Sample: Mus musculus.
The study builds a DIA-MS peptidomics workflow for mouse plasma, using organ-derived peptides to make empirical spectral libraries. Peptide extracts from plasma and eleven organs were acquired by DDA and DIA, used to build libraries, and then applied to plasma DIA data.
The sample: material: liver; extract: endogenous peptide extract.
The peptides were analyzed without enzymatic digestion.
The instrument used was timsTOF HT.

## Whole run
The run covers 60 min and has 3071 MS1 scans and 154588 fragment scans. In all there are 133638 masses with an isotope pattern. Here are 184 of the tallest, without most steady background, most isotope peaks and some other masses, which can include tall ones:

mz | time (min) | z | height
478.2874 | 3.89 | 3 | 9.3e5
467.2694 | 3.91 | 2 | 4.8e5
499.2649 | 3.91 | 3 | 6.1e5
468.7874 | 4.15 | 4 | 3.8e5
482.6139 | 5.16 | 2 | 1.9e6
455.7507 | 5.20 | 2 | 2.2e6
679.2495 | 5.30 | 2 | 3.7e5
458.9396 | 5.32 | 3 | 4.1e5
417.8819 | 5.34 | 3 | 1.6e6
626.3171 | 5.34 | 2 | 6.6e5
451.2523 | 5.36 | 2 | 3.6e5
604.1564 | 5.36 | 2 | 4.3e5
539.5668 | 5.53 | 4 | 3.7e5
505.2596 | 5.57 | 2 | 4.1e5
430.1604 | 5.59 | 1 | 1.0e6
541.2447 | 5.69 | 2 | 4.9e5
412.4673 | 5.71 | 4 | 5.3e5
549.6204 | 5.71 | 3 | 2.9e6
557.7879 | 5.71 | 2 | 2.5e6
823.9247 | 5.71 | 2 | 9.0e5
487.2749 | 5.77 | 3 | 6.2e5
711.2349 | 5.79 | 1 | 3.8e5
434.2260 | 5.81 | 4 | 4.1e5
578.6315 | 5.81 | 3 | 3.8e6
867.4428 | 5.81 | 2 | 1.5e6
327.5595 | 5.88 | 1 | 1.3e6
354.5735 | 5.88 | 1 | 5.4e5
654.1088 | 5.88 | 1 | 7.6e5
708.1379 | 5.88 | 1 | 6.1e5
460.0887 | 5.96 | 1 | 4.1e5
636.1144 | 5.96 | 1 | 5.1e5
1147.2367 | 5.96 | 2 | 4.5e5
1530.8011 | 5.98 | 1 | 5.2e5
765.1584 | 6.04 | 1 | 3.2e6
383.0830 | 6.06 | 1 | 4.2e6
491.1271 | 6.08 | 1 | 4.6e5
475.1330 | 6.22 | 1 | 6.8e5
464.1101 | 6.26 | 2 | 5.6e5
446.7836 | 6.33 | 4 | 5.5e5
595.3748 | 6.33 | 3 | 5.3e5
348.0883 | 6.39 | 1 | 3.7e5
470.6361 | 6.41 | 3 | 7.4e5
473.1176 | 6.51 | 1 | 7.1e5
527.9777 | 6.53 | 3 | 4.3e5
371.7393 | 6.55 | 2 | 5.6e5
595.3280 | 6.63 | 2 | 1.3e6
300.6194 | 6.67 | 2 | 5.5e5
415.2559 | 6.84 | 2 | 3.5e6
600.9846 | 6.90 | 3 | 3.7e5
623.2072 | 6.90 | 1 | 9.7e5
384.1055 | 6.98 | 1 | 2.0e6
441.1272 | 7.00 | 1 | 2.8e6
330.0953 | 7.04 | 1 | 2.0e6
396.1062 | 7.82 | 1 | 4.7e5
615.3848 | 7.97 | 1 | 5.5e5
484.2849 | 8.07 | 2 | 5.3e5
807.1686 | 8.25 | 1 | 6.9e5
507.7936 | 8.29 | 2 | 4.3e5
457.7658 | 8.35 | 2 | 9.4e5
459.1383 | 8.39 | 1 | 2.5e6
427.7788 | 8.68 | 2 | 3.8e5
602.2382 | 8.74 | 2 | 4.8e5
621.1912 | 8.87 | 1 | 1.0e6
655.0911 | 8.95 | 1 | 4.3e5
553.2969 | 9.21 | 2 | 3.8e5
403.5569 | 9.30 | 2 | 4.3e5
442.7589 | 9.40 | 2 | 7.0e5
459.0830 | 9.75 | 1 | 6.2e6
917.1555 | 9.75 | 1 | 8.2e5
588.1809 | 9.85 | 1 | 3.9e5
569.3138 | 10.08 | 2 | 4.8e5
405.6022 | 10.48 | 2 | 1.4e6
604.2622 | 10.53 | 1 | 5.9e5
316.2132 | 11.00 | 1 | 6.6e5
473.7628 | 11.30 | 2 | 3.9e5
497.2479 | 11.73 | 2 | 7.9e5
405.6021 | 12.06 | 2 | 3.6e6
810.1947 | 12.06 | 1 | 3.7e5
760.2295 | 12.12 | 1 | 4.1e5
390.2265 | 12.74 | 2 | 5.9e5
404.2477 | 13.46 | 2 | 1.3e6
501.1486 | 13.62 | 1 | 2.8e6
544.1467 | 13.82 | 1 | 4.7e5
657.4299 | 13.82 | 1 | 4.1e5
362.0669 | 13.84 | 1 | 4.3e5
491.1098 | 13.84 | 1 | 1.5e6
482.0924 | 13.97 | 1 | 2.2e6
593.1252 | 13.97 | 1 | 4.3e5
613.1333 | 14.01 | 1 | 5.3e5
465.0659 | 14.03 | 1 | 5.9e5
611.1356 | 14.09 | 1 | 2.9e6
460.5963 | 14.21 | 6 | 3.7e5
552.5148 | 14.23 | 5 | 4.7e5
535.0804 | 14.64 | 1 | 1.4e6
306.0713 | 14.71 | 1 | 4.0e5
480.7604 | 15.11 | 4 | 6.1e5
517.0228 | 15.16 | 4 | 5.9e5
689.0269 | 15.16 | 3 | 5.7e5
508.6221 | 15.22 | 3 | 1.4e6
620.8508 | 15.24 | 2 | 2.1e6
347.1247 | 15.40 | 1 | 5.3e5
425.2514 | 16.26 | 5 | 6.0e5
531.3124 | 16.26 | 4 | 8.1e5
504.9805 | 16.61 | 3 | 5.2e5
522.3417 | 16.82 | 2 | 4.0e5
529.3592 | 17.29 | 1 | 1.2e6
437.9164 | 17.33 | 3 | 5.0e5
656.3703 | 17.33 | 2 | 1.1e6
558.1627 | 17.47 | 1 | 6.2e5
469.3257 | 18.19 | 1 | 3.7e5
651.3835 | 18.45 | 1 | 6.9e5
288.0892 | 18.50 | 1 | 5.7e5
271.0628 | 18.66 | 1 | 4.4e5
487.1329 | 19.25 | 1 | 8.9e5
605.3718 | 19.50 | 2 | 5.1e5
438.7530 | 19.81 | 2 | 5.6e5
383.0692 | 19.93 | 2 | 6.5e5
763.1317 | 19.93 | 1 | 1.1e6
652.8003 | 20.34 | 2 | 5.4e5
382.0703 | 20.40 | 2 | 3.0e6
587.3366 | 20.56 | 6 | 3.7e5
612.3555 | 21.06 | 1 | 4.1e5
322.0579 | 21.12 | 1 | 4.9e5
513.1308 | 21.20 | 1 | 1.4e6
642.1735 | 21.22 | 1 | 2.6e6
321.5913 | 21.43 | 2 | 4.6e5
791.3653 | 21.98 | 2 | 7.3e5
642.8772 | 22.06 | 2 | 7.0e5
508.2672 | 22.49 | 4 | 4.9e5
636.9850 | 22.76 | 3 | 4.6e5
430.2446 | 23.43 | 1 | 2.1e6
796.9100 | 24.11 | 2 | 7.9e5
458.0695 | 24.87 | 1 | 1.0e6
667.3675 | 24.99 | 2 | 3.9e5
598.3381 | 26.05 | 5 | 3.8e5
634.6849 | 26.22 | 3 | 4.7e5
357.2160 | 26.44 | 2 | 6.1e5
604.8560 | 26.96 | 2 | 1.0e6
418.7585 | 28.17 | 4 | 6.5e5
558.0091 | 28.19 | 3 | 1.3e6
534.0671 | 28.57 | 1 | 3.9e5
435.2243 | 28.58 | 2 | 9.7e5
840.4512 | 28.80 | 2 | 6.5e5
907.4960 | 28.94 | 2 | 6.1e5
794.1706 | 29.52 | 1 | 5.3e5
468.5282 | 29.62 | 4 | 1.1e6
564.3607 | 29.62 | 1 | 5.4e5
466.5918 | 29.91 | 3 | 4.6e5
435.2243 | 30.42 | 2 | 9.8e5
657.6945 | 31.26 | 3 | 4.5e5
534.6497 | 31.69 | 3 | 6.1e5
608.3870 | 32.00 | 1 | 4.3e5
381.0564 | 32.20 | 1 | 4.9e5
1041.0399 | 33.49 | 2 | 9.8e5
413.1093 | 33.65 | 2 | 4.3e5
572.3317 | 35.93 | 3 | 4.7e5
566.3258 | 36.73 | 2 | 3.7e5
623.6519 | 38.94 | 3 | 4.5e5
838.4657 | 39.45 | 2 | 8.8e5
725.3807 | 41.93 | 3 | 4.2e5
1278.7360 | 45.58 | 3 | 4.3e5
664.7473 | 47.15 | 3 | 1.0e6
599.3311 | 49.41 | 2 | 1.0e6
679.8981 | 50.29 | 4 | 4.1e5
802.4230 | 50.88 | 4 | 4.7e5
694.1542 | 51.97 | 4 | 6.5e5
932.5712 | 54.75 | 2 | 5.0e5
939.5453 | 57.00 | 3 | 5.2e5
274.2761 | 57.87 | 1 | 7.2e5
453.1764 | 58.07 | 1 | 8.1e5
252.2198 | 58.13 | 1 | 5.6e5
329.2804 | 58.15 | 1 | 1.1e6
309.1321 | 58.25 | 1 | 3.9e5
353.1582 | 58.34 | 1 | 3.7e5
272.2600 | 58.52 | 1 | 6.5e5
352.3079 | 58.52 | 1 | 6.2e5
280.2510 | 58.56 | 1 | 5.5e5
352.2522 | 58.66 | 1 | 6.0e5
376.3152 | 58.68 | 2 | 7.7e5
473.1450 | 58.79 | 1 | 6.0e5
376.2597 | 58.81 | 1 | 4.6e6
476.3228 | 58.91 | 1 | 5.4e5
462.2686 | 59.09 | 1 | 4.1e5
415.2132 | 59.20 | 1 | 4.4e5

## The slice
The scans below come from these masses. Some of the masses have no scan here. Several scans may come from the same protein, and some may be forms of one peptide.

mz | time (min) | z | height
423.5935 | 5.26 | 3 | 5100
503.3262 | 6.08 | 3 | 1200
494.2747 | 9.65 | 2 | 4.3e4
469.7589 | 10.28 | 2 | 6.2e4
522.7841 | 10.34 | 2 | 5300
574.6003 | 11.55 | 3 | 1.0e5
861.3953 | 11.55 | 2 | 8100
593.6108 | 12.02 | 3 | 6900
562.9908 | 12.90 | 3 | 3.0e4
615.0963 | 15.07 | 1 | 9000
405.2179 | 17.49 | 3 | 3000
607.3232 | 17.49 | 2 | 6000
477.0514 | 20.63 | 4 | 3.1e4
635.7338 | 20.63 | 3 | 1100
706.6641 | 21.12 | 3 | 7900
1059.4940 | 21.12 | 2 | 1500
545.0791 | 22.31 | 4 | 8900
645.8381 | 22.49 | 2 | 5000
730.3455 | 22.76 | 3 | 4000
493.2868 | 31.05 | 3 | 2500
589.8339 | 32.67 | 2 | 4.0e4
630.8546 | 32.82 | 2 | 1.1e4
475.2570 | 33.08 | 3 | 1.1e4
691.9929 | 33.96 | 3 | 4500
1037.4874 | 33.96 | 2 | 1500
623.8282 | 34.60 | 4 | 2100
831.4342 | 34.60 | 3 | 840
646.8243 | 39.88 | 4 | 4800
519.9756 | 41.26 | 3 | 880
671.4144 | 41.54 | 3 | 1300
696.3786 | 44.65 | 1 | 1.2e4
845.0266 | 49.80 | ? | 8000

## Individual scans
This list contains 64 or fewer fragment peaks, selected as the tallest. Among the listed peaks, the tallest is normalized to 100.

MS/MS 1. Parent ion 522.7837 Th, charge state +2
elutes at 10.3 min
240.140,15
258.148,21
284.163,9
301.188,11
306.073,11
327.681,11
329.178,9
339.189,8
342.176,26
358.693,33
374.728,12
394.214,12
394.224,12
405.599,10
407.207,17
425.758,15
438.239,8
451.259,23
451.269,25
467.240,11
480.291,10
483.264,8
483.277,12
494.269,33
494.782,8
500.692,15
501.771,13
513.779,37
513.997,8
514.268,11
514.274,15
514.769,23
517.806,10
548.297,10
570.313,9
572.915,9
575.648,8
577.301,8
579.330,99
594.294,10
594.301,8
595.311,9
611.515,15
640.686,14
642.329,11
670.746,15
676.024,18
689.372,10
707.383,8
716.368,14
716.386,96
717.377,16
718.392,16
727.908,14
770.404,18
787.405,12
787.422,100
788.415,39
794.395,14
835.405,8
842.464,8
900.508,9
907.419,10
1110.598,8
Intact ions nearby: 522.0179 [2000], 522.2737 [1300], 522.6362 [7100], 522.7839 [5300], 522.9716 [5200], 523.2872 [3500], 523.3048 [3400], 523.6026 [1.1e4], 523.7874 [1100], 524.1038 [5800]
Sequences that fit:
* GSLAHQIYR [99%]
Peaks accounted for: 787.422 [y6], 579.330 [y4], 716.386 [y5], 513.779 [p-H2O^2+], 358.693 [y5^2+], 494.269 [y8^2+], 451.269 [y3], 258.148 [b3], 770.404 [y6-NH3], 394.214 [y6^2+], 514.268 [p-NH3^2+], 301.188 [a4], 689.372 [b7-H2O], 900.508 [y7], 329.178 [b4], 594.301 [b6], 707.383 [b7]

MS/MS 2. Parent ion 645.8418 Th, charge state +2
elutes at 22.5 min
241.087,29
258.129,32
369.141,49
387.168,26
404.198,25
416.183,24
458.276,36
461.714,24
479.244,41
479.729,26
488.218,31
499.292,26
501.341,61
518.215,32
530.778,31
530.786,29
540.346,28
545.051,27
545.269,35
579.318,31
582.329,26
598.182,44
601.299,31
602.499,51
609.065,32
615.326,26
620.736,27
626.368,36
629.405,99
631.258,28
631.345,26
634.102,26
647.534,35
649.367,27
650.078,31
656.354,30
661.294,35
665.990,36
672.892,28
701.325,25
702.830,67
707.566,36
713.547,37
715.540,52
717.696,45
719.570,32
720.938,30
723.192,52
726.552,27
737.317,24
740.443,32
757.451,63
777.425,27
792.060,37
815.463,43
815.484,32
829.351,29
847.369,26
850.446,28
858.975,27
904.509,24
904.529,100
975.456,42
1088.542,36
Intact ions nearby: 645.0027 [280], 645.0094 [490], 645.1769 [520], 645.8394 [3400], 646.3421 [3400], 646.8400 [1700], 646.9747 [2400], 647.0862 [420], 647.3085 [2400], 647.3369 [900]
Sequences that fit:
* EEQFQQGKLLA [99%]
Peaks accounted for: 904.529 [y8], 629.405 [y6], 501.341 [y5], 369.141 [b3-H2O], 975.456 [b8], 1088.542 [b9], 829.351 [b7-H2O], 847.369 [b7], 404.198 [QFQ internal]

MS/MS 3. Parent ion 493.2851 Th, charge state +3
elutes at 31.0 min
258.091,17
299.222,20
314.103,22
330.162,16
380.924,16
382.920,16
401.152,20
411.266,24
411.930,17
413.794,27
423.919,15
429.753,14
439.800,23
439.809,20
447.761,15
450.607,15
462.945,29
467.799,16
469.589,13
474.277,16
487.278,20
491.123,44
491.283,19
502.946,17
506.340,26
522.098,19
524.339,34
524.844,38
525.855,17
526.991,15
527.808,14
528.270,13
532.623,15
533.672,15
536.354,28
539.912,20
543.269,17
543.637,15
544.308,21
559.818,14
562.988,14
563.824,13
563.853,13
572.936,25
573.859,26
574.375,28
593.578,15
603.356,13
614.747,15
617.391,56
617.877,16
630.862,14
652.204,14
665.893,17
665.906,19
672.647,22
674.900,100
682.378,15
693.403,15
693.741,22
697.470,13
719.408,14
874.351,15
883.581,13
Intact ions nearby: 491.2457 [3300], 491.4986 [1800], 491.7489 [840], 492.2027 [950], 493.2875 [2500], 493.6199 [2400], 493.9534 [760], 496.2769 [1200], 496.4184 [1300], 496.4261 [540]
Sequences that fit:
* (+42.01)-SDSVILRSVKKFG [90%]
Peaks accounted for: 674.900 [y12^2+], 617.391 [y11^2+], 524.844 [y9^2+ M+1], 524.339 [y9^2+], 314.103 [b3-H2O], 487.278 [p-H2O^3+], 665.893 [y12-H2O^2+], 411.930 [y11^3+], 467.799 [y8^2+], 382.920 [y10^3+], 693.403 [b12-NH3^2+]

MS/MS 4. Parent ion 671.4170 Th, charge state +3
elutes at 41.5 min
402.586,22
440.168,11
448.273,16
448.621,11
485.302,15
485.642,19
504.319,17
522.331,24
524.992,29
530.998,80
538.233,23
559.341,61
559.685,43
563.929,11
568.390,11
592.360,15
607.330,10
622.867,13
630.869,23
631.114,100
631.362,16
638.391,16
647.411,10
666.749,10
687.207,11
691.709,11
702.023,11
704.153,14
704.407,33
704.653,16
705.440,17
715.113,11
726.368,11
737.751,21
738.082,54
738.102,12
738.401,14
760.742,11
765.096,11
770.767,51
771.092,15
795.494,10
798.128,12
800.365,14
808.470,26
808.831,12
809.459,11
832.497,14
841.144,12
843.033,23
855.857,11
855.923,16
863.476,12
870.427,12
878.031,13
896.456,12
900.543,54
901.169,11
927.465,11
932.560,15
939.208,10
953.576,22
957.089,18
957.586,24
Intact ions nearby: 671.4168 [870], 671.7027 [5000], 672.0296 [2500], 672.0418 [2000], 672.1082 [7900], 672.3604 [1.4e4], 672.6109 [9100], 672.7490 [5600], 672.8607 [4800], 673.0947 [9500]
Sequences that fit:
* VLDSVARIVKVQLPAYLK [90%]
Peaks accounted for: 900.543 [y16^2+], 957.586 [y17^2+ M+1], 843.033 [y15^2+], 953.576 [b9], 957.089 [y17^2+], 638.391 [y17^3+], 832.497 [y7], 795.494 [b15^2+]

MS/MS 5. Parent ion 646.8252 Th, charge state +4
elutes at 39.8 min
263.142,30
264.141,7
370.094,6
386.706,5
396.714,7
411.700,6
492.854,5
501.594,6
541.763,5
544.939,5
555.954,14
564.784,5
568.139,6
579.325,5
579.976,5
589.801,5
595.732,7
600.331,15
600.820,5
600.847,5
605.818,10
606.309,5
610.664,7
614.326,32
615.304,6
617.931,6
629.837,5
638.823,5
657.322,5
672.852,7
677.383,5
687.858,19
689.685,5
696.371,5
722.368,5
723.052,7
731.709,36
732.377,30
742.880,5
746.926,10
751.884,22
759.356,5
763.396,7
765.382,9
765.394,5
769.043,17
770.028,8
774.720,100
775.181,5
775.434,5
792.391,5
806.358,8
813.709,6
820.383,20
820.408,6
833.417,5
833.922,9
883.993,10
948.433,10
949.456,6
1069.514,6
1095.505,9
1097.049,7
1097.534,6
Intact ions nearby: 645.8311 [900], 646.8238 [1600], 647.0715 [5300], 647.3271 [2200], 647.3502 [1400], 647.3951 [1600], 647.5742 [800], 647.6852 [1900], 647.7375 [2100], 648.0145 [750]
Sequences that fit:
* KGYSKKDFSSVFQYLREEEPF [90%]
Peaks accounted for: 774.720 [b19^3+], 731.709 [b18^3+], 614.326 [b11^2+], 263.142 [y2], 751.884 [b13^2+], 687.858 [b12^2+], 555.954 [b14^3+], 605.818 [b11-NH3^2+], 833.922 [b14^2+ M+1], 806.358 [y6], 1097.049 [b18^2+], 501.594 [b13^3+], 541.763 [y8^2+], 742.880 [b13-H2O^2+], 833.417 [b14^2+], 564.784 [b10^2+]

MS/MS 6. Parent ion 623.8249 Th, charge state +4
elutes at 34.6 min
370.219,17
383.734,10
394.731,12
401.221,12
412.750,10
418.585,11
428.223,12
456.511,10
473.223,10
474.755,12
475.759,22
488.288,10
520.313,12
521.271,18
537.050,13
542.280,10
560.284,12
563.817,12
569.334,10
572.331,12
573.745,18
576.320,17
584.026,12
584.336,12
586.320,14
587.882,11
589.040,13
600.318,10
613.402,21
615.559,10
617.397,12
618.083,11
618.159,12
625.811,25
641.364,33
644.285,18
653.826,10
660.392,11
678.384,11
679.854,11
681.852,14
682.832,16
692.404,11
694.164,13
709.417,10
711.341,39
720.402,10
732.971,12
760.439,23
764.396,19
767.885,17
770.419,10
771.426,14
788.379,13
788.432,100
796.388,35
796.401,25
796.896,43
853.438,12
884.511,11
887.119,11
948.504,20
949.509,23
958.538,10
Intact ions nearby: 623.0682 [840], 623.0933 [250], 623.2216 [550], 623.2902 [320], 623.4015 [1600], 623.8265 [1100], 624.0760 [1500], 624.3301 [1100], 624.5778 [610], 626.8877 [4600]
Sequences that fit:
* ASKTPVGFIGLGNMGNPMAKNLM(+15.99)K [95%]
Peaks accounted for: 788.432 [b8], 796.896 [y15^2+ M+1], 711.341 [y13^2+], 796.388 [y15^2+], 641.364 [b7], 625.811 [y11^2+], 949.509 [y8 M+1], 760.439 [a8], 948.504 [y8], 764.396 [b16-NH3^2+], 521.271 [y4], 767.885 [y14^2+], 682.832 [y12^2+], 560.284 [y10^2+], 584.336 [b6], 401.221 [PVGF internal], 474.755 [y8^2+], 770.419 [b8-H2O], 542.280 [PMAKN internal], 720.402 [y6], 958.538 [b10]

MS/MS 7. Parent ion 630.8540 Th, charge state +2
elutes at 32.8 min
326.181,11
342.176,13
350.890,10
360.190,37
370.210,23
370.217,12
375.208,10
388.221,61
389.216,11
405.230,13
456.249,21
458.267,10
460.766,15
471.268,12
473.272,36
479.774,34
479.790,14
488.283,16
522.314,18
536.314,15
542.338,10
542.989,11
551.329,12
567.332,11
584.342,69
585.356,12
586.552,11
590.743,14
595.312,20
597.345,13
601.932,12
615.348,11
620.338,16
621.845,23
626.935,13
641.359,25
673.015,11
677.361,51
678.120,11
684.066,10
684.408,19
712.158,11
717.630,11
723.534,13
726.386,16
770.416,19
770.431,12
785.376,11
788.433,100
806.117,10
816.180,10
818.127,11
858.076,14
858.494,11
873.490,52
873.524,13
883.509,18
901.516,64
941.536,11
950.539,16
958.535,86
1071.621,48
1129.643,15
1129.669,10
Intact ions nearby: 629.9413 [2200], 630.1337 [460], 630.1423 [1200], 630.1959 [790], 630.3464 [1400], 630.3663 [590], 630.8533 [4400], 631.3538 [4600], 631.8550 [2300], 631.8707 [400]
Compared with scan 6, the neutral mass is about 1231.58 Da lighter. Recurring here: that scan's b6, b7, b8 and b10.
Sequences that fit:
* ASKTPVGFIGLGN [99%]
Peaks accounted for: 788.433 [b8], 958.535 [b10], 584.342 [b6], 901.516 [b9], 388.221 [b4], 873.490 [y9], 677.361 [y7], 1071.621 [b11], 360.190 [y4], 473.272 [y5], 479.774 [b10^2+], 641.359 [b7], 370.210 [b4-H2O], 621.845 [p-H2O^2+], 456.249 [y5-NH3], 770.416 [b8-H2O], 883.509 [b9-H2O], 620.338 [y6], 536.314 [b11^2+], 342.176 [y4-H2O], 873.524 [a9]

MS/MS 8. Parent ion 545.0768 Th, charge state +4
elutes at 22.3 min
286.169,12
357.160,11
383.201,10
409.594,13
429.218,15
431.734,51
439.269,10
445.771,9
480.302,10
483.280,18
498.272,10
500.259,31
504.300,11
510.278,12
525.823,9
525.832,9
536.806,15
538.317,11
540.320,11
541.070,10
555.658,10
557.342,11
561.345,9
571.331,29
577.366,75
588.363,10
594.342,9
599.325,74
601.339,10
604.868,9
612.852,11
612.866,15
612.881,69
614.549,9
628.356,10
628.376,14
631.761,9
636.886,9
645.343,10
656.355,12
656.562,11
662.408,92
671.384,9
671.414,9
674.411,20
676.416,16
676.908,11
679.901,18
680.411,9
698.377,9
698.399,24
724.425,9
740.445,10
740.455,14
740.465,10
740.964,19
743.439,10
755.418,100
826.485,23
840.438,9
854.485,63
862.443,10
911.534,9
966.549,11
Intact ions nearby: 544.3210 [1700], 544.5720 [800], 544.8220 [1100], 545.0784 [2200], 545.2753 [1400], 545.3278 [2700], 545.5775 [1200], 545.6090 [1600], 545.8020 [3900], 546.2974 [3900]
Sequences that fit:
* SANRAVVGVVAGGGRIDKPILK [90%]
Peaks accounted for: 755.418 [b8], 662.408 [y13^2+], 577.366 [y11^2+], 599.325 [b6], 612.881 [y12^2+], 854.485 [b9], 500.259 [b5], 571.331 [a6], 698.399 [b7], 740.964 [y15^2+ M+1], 429.218 [b4], 740.455 [y15^2+]

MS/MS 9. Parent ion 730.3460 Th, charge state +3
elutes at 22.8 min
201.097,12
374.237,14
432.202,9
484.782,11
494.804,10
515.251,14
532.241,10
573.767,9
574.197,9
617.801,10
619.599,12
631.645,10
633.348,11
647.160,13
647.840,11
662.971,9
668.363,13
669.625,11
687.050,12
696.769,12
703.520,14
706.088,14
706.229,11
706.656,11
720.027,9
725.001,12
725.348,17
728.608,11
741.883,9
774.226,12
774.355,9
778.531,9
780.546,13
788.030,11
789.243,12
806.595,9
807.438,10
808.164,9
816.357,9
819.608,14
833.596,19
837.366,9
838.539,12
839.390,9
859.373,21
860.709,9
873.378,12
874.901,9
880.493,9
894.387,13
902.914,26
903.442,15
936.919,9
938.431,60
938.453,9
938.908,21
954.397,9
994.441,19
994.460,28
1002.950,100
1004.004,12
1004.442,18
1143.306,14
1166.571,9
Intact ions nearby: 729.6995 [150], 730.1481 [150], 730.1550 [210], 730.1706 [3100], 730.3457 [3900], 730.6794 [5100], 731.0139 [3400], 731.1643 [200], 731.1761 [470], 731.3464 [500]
Sequences that fit:
* AIEAGAEDVKEAEDEEEKNL [90%]
Peaks accounted for: 1002.950 [y18^2+], 938.431 [y17^2+], 902.914 [y16^2+], 859.373 [y7-NH3], 994.441 [y18-NH3^2+], 374.237 [y3], 894.387 [y16-NH3^2+], 1166.571 [b12-H2O], 774.355 [y13^2+]

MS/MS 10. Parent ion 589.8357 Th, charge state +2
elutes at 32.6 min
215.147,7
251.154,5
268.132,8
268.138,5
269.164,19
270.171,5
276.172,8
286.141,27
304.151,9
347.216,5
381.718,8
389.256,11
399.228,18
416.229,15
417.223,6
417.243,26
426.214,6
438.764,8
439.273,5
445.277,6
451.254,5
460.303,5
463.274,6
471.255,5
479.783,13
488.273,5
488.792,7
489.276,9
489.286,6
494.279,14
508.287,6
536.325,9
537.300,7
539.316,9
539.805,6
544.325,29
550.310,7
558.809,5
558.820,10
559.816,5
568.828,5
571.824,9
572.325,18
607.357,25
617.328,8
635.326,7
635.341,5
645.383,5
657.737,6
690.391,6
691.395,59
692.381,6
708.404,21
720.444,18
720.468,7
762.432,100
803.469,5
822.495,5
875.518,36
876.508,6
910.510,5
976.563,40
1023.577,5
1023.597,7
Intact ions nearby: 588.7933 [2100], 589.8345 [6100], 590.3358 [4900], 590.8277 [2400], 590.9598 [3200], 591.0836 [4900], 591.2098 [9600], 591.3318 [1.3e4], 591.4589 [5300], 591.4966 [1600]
Sequences that fit:
* TTTLAFKFLH [99%]
Peaks accounted for: 762.432 [y6], 691.395 [y5], 976.563 [y8], 875.518 [y7], 544.325 [y4], 286.141 [b3-H2O], 269.164 [y2], 399.228 [b4-H2O], 416.229 [y3], 494.279 [AFKF internal], 479.783 [y8-H2O^2+], 389.256 [KFL internal], 539.316 [y9^2+], 536.325 [FKFL internal], 304.151 [b3], 381.718 [y6^2+], 276.172 [FK internal], 617.328 [b6-H2O], 1023.597 [b9], 488.792 [y8^2+], 635.341 [b6], 488.273 [b5], 910.510 [b8]

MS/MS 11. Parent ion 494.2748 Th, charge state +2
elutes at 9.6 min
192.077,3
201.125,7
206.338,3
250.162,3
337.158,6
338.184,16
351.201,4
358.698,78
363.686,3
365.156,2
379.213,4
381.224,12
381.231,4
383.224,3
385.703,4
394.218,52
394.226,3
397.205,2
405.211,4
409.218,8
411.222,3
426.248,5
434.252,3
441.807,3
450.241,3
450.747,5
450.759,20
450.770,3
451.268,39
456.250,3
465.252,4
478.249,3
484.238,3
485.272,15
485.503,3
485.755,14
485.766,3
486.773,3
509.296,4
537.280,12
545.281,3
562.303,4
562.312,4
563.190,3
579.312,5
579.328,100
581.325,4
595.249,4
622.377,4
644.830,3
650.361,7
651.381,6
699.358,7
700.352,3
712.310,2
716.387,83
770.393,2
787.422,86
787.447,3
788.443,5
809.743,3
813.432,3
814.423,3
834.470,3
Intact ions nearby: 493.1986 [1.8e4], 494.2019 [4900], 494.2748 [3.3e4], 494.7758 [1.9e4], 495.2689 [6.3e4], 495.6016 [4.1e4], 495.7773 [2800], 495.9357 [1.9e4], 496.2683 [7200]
Relative to scan 1, this peptide measures about 57.02 Da lighter. Shared peaks include scan 1's y3, y4, y5, y5^2+, y6 and y6^2+. Shifted by that mass: scan 1's b3 to 201.125 (b2 here), b6 to 537.280 (b5 here), b7 to 650.361 (b6 here).
Sequences that fit:
* SLAHQIYR [99%]
Peaks accounted for: 579.328 [y4], 787.422 [y6], 716.387 [y5], 358.698 [y5^2+], 394.218 [y6^2+], 451.268 [y3], 450.759 [y7^2+], 338.184 [y2], 485.272 [p-H2O^2+], 485.755 [p-NH3^2+], 381.224 [a4], 537.280 [b5], 409.218 [b4], 699.358 [y5-NH3], 201.125 [b2], 650.361 [b6], 379.213 [HQI internal], 562.303 [y4-NH3], 385.703 [y6-NH3^2+], 813.432 [b7], 770.393 [y6-NH3]

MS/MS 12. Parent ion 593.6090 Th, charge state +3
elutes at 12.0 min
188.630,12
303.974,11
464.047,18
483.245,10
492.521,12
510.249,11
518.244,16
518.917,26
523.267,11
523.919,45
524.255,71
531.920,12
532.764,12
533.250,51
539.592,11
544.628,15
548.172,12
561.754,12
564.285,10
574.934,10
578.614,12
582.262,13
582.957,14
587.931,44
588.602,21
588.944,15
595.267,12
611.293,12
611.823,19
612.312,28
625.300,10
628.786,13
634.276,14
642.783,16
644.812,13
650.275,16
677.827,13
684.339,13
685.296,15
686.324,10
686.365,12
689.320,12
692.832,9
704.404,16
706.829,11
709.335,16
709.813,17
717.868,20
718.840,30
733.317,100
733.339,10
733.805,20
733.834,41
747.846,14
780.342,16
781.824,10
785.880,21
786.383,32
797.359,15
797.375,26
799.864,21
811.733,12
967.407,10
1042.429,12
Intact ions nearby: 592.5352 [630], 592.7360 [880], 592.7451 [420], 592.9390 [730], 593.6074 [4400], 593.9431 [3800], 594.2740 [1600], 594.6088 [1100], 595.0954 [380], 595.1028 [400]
Sequences that fit:
* GQKPWSQHYHQGYY [90%]
Peaks accounted for: 733.317 [y11^2+], 587.931 [p-NH3^3+], 709.335 [b12-NH3^2+], 797.359 [y12^2+], 684.339 [b6], 689.320 [b11^2+], 625.300 [b10^2+], 967.407 [y7]

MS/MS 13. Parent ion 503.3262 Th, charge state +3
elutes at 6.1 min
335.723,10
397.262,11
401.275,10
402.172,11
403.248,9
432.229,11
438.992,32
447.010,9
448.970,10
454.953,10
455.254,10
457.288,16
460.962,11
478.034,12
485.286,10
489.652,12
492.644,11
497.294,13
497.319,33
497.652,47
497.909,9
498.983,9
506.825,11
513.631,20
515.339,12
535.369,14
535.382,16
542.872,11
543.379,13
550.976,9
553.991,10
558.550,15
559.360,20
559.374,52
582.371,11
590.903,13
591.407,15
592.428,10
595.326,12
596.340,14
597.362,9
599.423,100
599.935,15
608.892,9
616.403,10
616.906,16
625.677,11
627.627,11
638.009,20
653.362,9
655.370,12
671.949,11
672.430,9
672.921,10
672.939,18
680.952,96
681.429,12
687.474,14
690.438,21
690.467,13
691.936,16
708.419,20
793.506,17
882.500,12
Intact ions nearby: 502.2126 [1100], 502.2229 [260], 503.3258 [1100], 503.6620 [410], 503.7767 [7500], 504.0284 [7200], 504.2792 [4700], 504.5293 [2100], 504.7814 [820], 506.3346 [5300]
Sequences that fit:
* FYLRKIKARKGK [99%]
Peaks accounted for: 599.423 [y10^2+], 680.952 [y11^2+], 559.374 [y5], 497.652 [p-NH3^3+], 497.319 [p-H2O^3+], 708.419 [b5], 591.407 [y10-NH3^2+ M+1], 687.474 [y6], 590.903 [y10-NH3^2+], 681.429 [b11^2+], 542.872 [y9^2+], 335.723 [y6-NH3^2+], 672.921 [b11-NH3^2+], 672.430 [b11-H2O^2+]

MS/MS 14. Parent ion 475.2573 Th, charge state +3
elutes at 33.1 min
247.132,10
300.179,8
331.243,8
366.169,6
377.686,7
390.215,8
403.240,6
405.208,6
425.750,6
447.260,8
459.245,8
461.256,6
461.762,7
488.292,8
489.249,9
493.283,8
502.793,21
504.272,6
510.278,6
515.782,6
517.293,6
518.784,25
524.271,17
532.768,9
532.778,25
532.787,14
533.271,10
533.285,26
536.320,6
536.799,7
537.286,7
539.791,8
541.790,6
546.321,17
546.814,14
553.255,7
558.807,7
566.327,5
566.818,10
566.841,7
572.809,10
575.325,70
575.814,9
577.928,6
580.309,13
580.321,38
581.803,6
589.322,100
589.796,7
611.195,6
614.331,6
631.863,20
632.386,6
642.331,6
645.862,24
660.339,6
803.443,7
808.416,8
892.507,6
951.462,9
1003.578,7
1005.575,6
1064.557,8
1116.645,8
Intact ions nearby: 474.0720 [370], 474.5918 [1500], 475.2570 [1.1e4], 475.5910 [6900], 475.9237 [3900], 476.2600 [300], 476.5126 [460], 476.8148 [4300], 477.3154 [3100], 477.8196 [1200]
Sequences that fit:
* SSGSRKGFLSGLLD [90%]
Peaks accounted for: 589.322 [b12^2+], 532.778 [b11^2+], 645.862 [b13^2+], 524.271 [b11-NH3^2+], 580.309 [b12-H2O^2+], 247.132 [y2], 1064.557 [b11], 803.443 [y8-H2O], 642.331 [b7-H2O], 660.339 [b7], 504.272 [y5]

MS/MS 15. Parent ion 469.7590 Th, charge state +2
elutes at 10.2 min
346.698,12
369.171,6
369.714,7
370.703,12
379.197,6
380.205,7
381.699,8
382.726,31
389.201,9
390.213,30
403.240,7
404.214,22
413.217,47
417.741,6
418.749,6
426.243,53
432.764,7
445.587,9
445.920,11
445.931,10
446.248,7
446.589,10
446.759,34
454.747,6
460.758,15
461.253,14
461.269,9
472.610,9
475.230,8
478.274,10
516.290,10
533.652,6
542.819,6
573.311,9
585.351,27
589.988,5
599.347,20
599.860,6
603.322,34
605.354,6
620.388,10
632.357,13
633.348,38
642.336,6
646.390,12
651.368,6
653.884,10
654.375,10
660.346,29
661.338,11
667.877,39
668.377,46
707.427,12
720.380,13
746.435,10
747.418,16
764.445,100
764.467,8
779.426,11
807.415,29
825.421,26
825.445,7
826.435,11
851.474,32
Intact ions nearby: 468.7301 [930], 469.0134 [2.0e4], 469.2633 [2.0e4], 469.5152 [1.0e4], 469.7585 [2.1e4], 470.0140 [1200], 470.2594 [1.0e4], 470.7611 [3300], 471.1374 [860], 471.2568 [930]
Sequences that fit:
* SSGSRKGFL [99%]
Peaks accounted for: 764.445 [y7], 426.243 [y8^2+], 603.322 [b6], 851.474 [y8], 382.726 [y7^2+], 807.415 [b8], 660.346 [b7], 404.214 [b8^2+], 747.418 [y7-NH3], 460.758 [p-H2O^2+], 461.253 [p-NH3^2+], 707.427 [y6], 746.435 [y7-H2O], 620.388 [y5], 475.230 [b5], 642.336 [b7-H2O]

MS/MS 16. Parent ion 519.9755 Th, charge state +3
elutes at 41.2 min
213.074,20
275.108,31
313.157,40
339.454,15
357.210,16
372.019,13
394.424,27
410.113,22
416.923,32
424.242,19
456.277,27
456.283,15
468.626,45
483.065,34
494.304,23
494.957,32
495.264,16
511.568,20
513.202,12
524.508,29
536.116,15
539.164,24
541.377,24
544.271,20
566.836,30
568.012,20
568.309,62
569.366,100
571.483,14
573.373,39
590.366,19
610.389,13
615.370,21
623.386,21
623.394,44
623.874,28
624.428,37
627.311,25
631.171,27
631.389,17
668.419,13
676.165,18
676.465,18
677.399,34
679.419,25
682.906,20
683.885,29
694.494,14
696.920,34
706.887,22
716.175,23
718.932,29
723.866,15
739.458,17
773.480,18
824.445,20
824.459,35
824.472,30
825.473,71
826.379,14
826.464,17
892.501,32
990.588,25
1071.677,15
Sequences that fit:
* KDVIIPAKPPVSFF [90%]
Peaks accounted for: 569.366 [b5], 313.157 [y2], 696.920 [b13^2+], 892.501 [y8], 541.377 [a5], 623.386 [b12^2+], 456.283 [b4]

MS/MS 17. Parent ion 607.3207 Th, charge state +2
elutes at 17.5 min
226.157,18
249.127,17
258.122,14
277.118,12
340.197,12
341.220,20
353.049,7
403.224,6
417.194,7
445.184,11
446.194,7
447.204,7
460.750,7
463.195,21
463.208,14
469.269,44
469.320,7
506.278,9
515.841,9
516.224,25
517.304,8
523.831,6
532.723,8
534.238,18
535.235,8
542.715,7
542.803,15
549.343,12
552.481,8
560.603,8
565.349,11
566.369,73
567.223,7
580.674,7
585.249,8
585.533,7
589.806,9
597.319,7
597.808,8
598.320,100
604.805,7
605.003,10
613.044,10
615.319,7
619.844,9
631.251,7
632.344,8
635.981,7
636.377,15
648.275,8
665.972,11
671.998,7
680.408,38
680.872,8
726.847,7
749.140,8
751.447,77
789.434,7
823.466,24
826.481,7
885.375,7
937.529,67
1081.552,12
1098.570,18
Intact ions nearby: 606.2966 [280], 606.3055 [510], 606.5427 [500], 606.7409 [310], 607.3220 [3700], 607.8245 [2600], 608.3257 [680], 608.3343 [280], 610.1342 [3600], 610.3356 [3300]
Sequences that fit:
* EFWANPKPKP [99%]
Peaks accounted for: 598.320 [p-H2O^2+], 751.447 [y7], 566.369 [y5], 937.529 [y8], 469.269 [y8^2+], 680.408 [y6], 516.224 [b4-H2O], 463.195 [b3], 341.220 [y3], 1098.570 [b9], 534.238 [b4], 226.157 [y2-H2O], 249.127 [a2], 542.803 [y9^2+], 549.343 [y5-NH3], 277.118 [b2], 1081.552 [b9-NH3], 340.197 [NPK internal], 445.184 [b3-H2O], 648.275 [b5], 469.320 [y4], 631.251 [b5-NH3], 460.750 [y8-NH3^2+]

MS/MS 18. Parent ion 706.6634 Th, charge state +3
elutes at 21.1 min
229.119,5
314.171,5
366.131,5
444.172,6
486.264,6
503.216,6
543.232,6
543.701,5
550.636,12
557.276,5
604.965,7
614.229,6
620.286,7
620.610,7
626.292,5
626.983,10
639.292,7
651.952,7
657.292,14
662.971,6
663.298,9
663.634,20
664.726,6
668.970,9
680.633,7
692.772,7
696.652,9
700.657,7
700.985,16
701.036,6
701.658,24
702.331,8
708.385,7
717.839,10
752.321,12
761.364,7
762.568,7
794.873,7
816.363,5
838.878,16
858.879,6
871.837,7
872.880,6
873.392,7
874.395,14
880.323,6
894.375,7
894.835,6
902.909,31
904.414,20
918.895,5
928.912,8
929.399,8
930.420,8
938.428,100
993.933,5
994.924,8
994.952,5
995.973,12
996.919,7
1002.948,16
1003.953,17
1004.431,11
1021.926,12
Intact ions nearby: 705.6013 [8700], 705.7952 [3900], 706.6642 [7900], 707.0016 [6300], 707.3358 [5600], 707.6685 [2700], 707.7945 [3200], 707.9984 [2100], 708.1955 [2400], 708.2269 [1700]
Compared with scan 9, this peptide measures about 71.05 Da lighter. The peaks in common include scan 9's y16^2+, y17^2+ and y18^2+.
Sequences that fit:
* IEAGAEDVKEAEDEEEKNL [99%]
Peaks accounted for: 938.428 [y17^2+], 902.909 [y16^2+], 1002.948 [y18^2+], 700.985 [p-NH3^3+], 838.878 [y14^2+], 874.395 [y15^2+], 668.970 [y18^3+], 700.657 [p-H2O^3+], 761.364 [y6], 872.880 [b16^2+], 503.216 [y8^2+], 993.933 [b18^2+], 557.276 [b11^2+], 229.119 [y2-NH3], 314.171 [b3]

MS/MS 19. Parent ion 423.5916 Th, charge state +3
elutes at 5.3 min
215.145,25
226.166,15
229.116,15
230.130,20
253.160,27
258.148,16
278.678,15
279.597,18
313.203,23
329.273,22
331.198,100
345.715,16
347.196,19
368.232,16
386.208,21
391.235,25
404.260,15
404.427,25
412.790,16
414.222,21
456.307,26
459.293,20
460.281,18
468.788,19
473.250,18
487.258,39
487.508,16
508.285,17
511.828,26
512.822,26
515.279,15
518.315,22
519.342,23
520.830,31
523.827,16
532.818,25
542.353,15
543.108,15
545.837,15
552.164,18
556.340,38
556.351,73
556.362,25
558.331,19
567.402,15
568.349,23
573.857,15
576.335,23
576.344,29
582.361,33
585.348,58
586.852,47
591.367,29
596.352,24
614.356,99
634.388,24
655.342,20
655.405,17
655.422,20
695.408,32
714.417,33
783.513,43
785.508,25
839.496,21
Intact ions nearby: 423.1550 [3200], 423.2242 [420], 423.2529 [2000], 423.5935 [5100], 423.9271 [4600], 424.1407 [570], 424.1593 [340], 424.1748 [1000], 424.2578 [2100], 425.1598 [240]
Sequences that fit:
* VEEKKVPKPKS [99%]
Peaks accounted for: 331.198 [y3], 614.356 [b5], 556.351 [y5], 585.348 [y10^2+], 783.513 [y7], 582.361 [b10^2+], 695.408 [b6-H2O], 520.830 [y9^2+], 576.344 [y10-H2O^2+], 511.828 [y9-H2O^2+], 456.307 [y8^2+], 518.315 [b9^2+], 459.293 [y4], 655.422 [y6], 573.857 [b10-NH3^2+], 278.678 [y5^2+], 229.116 [b2]

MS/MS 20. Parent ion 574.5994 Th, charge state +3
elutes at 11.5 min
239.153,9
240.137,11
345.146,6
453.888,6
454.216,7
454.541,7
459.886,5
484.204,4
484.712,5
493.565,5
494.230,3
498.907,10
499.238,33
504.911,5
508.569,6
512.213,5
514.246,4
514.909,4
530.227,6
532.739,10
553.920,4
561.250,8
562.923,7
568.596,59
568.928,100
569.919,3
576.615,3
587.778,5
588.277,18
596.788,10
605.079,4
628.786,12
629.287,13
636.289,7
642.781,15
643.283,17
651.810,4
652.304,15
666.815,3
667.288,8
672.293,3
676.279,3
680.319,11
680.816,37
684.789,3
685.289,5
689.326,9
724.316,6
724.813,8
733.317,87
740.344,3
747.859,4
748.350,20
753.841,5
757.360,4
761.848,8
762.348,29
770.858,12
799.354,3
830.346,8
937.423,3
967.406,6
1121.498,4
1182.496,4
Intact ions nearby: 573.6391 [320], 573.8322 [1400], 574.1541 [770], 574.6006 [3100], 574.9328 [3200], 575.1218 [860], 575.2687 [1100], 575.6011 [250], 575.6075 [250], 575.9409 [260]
Compared with scan 12, this peptide measures about 57.03 Da lighter. The peaks in common include that scan's y7 and y11^2+. Shifted by that mass, divided by the ion's charge: scan 12's b10^2+ to 596.788 (b9^2+ here).
Sequences that fit:
* QKPWSQHYHQGYY [99%]
Peaks accounted for: 568.928 [p-NH3^3+], 733.317 [y11^2+], 568.596 [p-H2O^3+], 680.816 [b11-NH3^2+], 762.348 [b12-NH3^2+], 588.277 [b9-NH3^2+], 652.304 [b10-NH3^2+], 770.858 [b12^2+], 240.137 [b2-NH3], 680.319 [b11-H2O^2+], 596.788 [b9^2+], 689.326 [b11^2+], 239.153 [b2-H2O], 667.288 [y5], 724.813 [y11-NH3^2+], 830.346 [y6], 761.848 [b12-H2O^2+], 636.289 [PWSQH internal], 530.227 [y4], 967.406 [y7], 724.316 [y11-H2O^2+], 345.146 [y2], 685.289 [y10^2+ M+1], 512.213 [y4-H2O], 587.778 [b9-H2O^2+], 651.810 [b10-H2O^2+], 1182.496 [y9], 484.204 [y7^2+], 676.279 [y10-NH3^2+], 684.789 [y10^2+], 799.354 [PWSQHY internal]

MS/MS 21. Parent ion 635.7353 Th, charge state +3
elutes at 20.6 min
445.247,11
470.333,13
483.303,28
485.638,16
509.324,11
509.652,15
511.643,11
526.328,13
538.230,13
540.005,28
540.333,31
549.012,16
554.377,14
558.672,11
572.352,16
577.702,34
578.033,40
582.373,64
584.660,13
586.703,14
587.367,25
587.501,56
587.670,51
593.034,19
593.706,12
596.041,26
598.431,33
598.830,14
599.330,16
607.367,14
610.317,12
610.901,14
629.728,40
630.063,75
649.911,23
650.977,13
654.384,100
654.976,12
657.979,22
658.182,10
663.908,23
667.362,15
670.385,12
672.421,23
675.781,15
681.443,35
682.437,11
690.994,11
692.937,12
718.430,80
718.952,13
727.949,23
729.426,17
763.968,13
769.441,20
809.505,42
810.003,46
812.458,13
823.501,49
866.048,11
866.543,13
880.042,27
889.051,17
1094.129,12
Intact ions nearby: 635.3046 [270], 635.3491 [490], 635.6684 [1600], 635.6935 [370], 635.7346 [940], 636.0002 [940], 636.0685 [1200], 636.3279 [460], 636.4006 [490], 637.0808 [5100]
Sequences that fit:
* RAVVGVVAGGGRIDKPILK [99%]
Peaks accounted for: 654.384 [b14^2+], 718.430 [b15^2+], 630.063 [p-NH3^3+], 582.373 [b6], 823.501 [b17^2+], 809.505 [b9], 629.728 [p-H2O^3+], 681.443 [b7], 598.431 [y5], 540.333 [b12^2+], 483.303 [b5], 880.042 [b18^2+], 554.377 [a6], 470.333 [y4], 866.543 [y18-H2O^2+ M+1], 866.048 [y18-H2O^2+]

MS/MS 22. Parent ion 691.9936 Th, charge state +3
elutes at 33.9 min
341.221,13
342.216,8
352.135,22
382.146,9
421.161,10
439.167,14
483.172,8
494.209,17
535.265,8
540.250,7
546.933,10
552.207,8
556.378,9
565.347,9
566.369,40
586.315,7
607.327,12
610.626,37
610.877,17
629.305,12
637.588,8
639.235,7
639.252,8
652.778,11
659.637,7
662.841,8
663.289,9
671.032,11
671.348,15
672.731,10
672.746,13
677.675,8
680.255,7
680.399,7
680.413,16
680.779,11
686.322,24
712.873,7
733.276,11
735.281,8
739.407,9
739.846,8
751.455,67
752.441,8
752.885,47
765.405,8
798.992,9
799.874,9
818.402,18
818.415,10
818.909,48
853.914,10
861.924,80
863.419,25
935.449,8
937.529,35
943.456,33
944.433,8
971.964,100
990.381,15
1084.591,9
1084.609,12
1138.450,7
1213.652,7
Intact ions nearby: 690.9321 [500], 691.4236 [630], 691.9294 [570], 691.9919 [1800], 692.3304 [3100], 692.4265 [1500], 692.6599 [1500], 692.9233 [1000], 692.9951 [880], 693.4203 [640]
Relative to scan 17, this peptide measures about 860.33 Da heavier. Recurring here: that scan's y3, y5, y6, y7 and y8.
Sequences that fit:
* MGYSMYQEFWANPKPKP [99%]
Peaks accounted for: 971.964 [y16^2+], 861.924 [y14^2+], 751.455 [y7], 752.885 [y12^2+], 566.369 [y5], 937.529 [y8], 943.456 [y15^2+], 686.322 [p-NH3^3+], 352.135 [b3], 818.402 [y13^2+], 680.413 [y6], 671.348 [y11^2+], 990.381 [b8], 439.167 [b4], 341.221 [y3], 607.327 [y10^2+], 629.305 [y15^3+], 733.276 [b6], 421.161 [b4-H2O], 382.146 [YSM internal], 1084.591 [y9], 552.207 [b5-H2O], 662.841 [y11-NH3^2+], 1213.652 [y10]

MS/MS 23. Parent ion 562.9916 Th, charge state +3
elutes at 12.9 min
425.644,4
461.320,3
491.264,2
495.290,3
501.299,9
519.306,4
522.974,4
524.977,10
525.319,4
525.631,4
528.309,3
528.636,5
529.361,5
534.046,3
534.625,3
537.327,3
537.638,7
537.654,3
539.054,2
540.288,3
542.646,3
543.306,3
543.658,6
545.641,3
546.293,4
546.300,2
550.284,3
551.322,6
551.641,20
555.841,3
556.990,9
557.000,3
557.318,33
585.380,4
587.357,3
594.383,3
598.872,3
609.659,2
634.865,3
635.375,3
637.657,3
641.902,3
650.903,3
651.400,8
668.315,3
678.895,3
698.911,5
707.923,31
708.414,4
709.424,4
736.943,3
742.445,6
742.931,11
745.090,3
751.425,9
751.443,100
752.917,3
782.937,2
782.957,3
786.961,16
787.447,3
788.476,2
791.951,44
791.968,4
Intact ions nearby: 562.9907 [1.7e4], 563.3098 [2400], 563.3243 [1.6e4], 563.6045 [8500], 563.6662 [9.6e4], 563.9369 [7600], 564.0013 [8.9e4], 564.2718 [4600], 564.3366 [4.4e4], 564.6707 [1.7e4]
Sequences that fit:
* NASNNELVRTKTLVK [90%]
Peaks accounted for: 751.443 [y13^2+], 557.318 [p-NH3^3+], 707.923 [y12^2+], 786.961 [y14^2+], 742.931 [y13-NH3^2+], 524.977 [y14^3+], 501.299 [y13^3+], 556.990 [p-H2O^3+], 742.445 [y13-H2O^2+], 529.361 [y9^2+], 641.902 [y11-H2O^2+], 550.284 [b10^2+], 650.903 [y11^2+]

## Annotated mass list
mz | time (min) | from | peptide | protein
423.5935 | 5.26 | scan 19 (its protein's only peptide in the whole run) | VEEKKVPKPKS | Ndufs4 (rests on one peptide)
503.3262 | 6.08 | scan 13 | FYLRKIKARKGK | Rps8
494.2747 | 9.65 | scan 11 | SLAHQIYR | Hibadh
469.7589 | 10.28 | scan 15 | SSGSRKGFL | Timm44
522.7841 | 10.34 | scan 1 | GSLAHQIYR | Hibadh
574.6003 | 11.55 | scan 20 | QKPWSQHYHQGYY | Hnrnpu
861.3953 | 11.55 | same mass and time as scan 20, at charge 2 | QKPWSQHYHQGYY | Hnrnpu
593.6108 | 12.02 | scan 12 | GQKPWSQHYHQGYY | Hnrnpu
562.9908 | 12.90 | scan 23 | NASNNELVRTKTLVK | Rps8
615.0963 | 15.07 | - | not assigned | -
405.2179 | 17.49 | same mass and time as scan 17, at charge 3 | EFWANPKPKP | Higd1a
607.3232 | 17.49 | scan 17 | EFWANPKPKP | Higd1a
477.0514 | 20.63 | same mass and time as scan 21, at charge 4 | RAVVGVVAGGGRIDKPILK | Rpl8
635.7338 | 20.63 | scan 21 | RAVVGVVAGGGRIDKPILK | Rpl8
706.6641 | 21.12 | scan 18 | IEAGAEDVKEAEDEEEKNL | Taco1
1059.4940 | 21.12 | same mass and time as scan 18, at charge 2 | IEAGAEDVKEAEDEEEKNL | Taco1
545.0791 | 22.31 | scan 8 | SANRAVVGVVAGGGRIDKPILK | Rpl8
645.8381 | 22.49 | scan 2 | EEQFQQGKLLA | Rps8
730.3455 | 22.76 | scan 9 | AIEAGAEDVKEAEDEEEKNL | Taco1
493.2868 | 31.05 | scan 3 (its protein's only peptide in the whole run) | (+42.01)-SDSVILRSVKKFG | Abcb11 (rests on one peptide)
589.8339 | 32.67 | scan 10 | TTTLAFKFLH | Psmb5
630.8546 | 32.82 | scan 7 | ASKTPVGFIGLGN | Hibadh
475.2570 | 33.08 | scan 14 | SSGSRKGFLSGLLD | Timm44
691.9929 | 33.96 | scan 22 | MGYSMYQEFWANPKPKP | Higd1a
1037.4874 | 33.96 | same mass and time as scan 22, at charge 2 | MGYSMYQEFWANPKPKP | Higd1a
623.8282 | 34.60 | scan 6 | ASKTPVGFIGLGNMGNPMAKNLM(+15.99)K | Hibadh
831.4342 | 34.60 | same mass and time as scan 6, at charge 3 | ASKTPVGFIGLGNMGNPMAKNLM(+15.99)K | Hibadh
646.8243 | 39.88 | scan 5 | KGYSKKDFSSVFQYLREEEPF | Hibadh
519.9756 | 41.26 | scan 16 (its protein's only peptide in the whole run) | KDVIIPAKPPVSFF | Txndc11 (rests on one peptide)
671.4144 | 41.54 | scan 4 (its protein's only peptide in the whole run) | VLDSVARIVKVQLPAYLK | Cisd2 (rests on one peptide)
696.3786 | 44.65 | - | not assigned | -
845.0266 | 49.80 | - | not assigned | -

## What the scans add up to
- Scans 1, 5, 6, 7 and 11: 5 peptides of 3-hydroxyisobutyrate dehydrogenase, mitochondrial (Hibadh, Q99L13). These scans cover residues 36-59, 302-310 and 315-335 of its 335 residues.
- Scans 2, 13 and 23: 3 peptides of Small ribosomal subunit protein eS8 (Rps8, P62242). These scans cover residues 84-98, 163-173 and 197-208 of its 208 residues.
- Scans 8 and 21: 2 peptides of Large ribosomal subunit protein uL2 (Rpl8, P62918). These scans cover residues 160-181 of its 257 residues.
- Scans 9 and 18: 2 peptides of Translational activator of cytochrome c oxidase 1 (Taco1, Q8K0Z7). These scans cover residues 207-226 of its 294 residues.
- Scans 12 and 20: 2 peptides of Heterogeneous nuclear ribonucleoprotein U (Hnrnpu, Q8VEK3). These scans cover residues 787-800 of its 800 residues.
- Scans 14 and 15: 2 peptides of Mitochondrial import inner membrane translocase subunit TIM44 (Timm44, O35857). These scans cover residues 52-65 of its 452 residues.
- Scans 17 and 22: 2 peptides of HIG1 domain family member 1A, mitochondrial (Higd1a, Q9JLR9). These scans cover residues 79-95 of its 95 residues.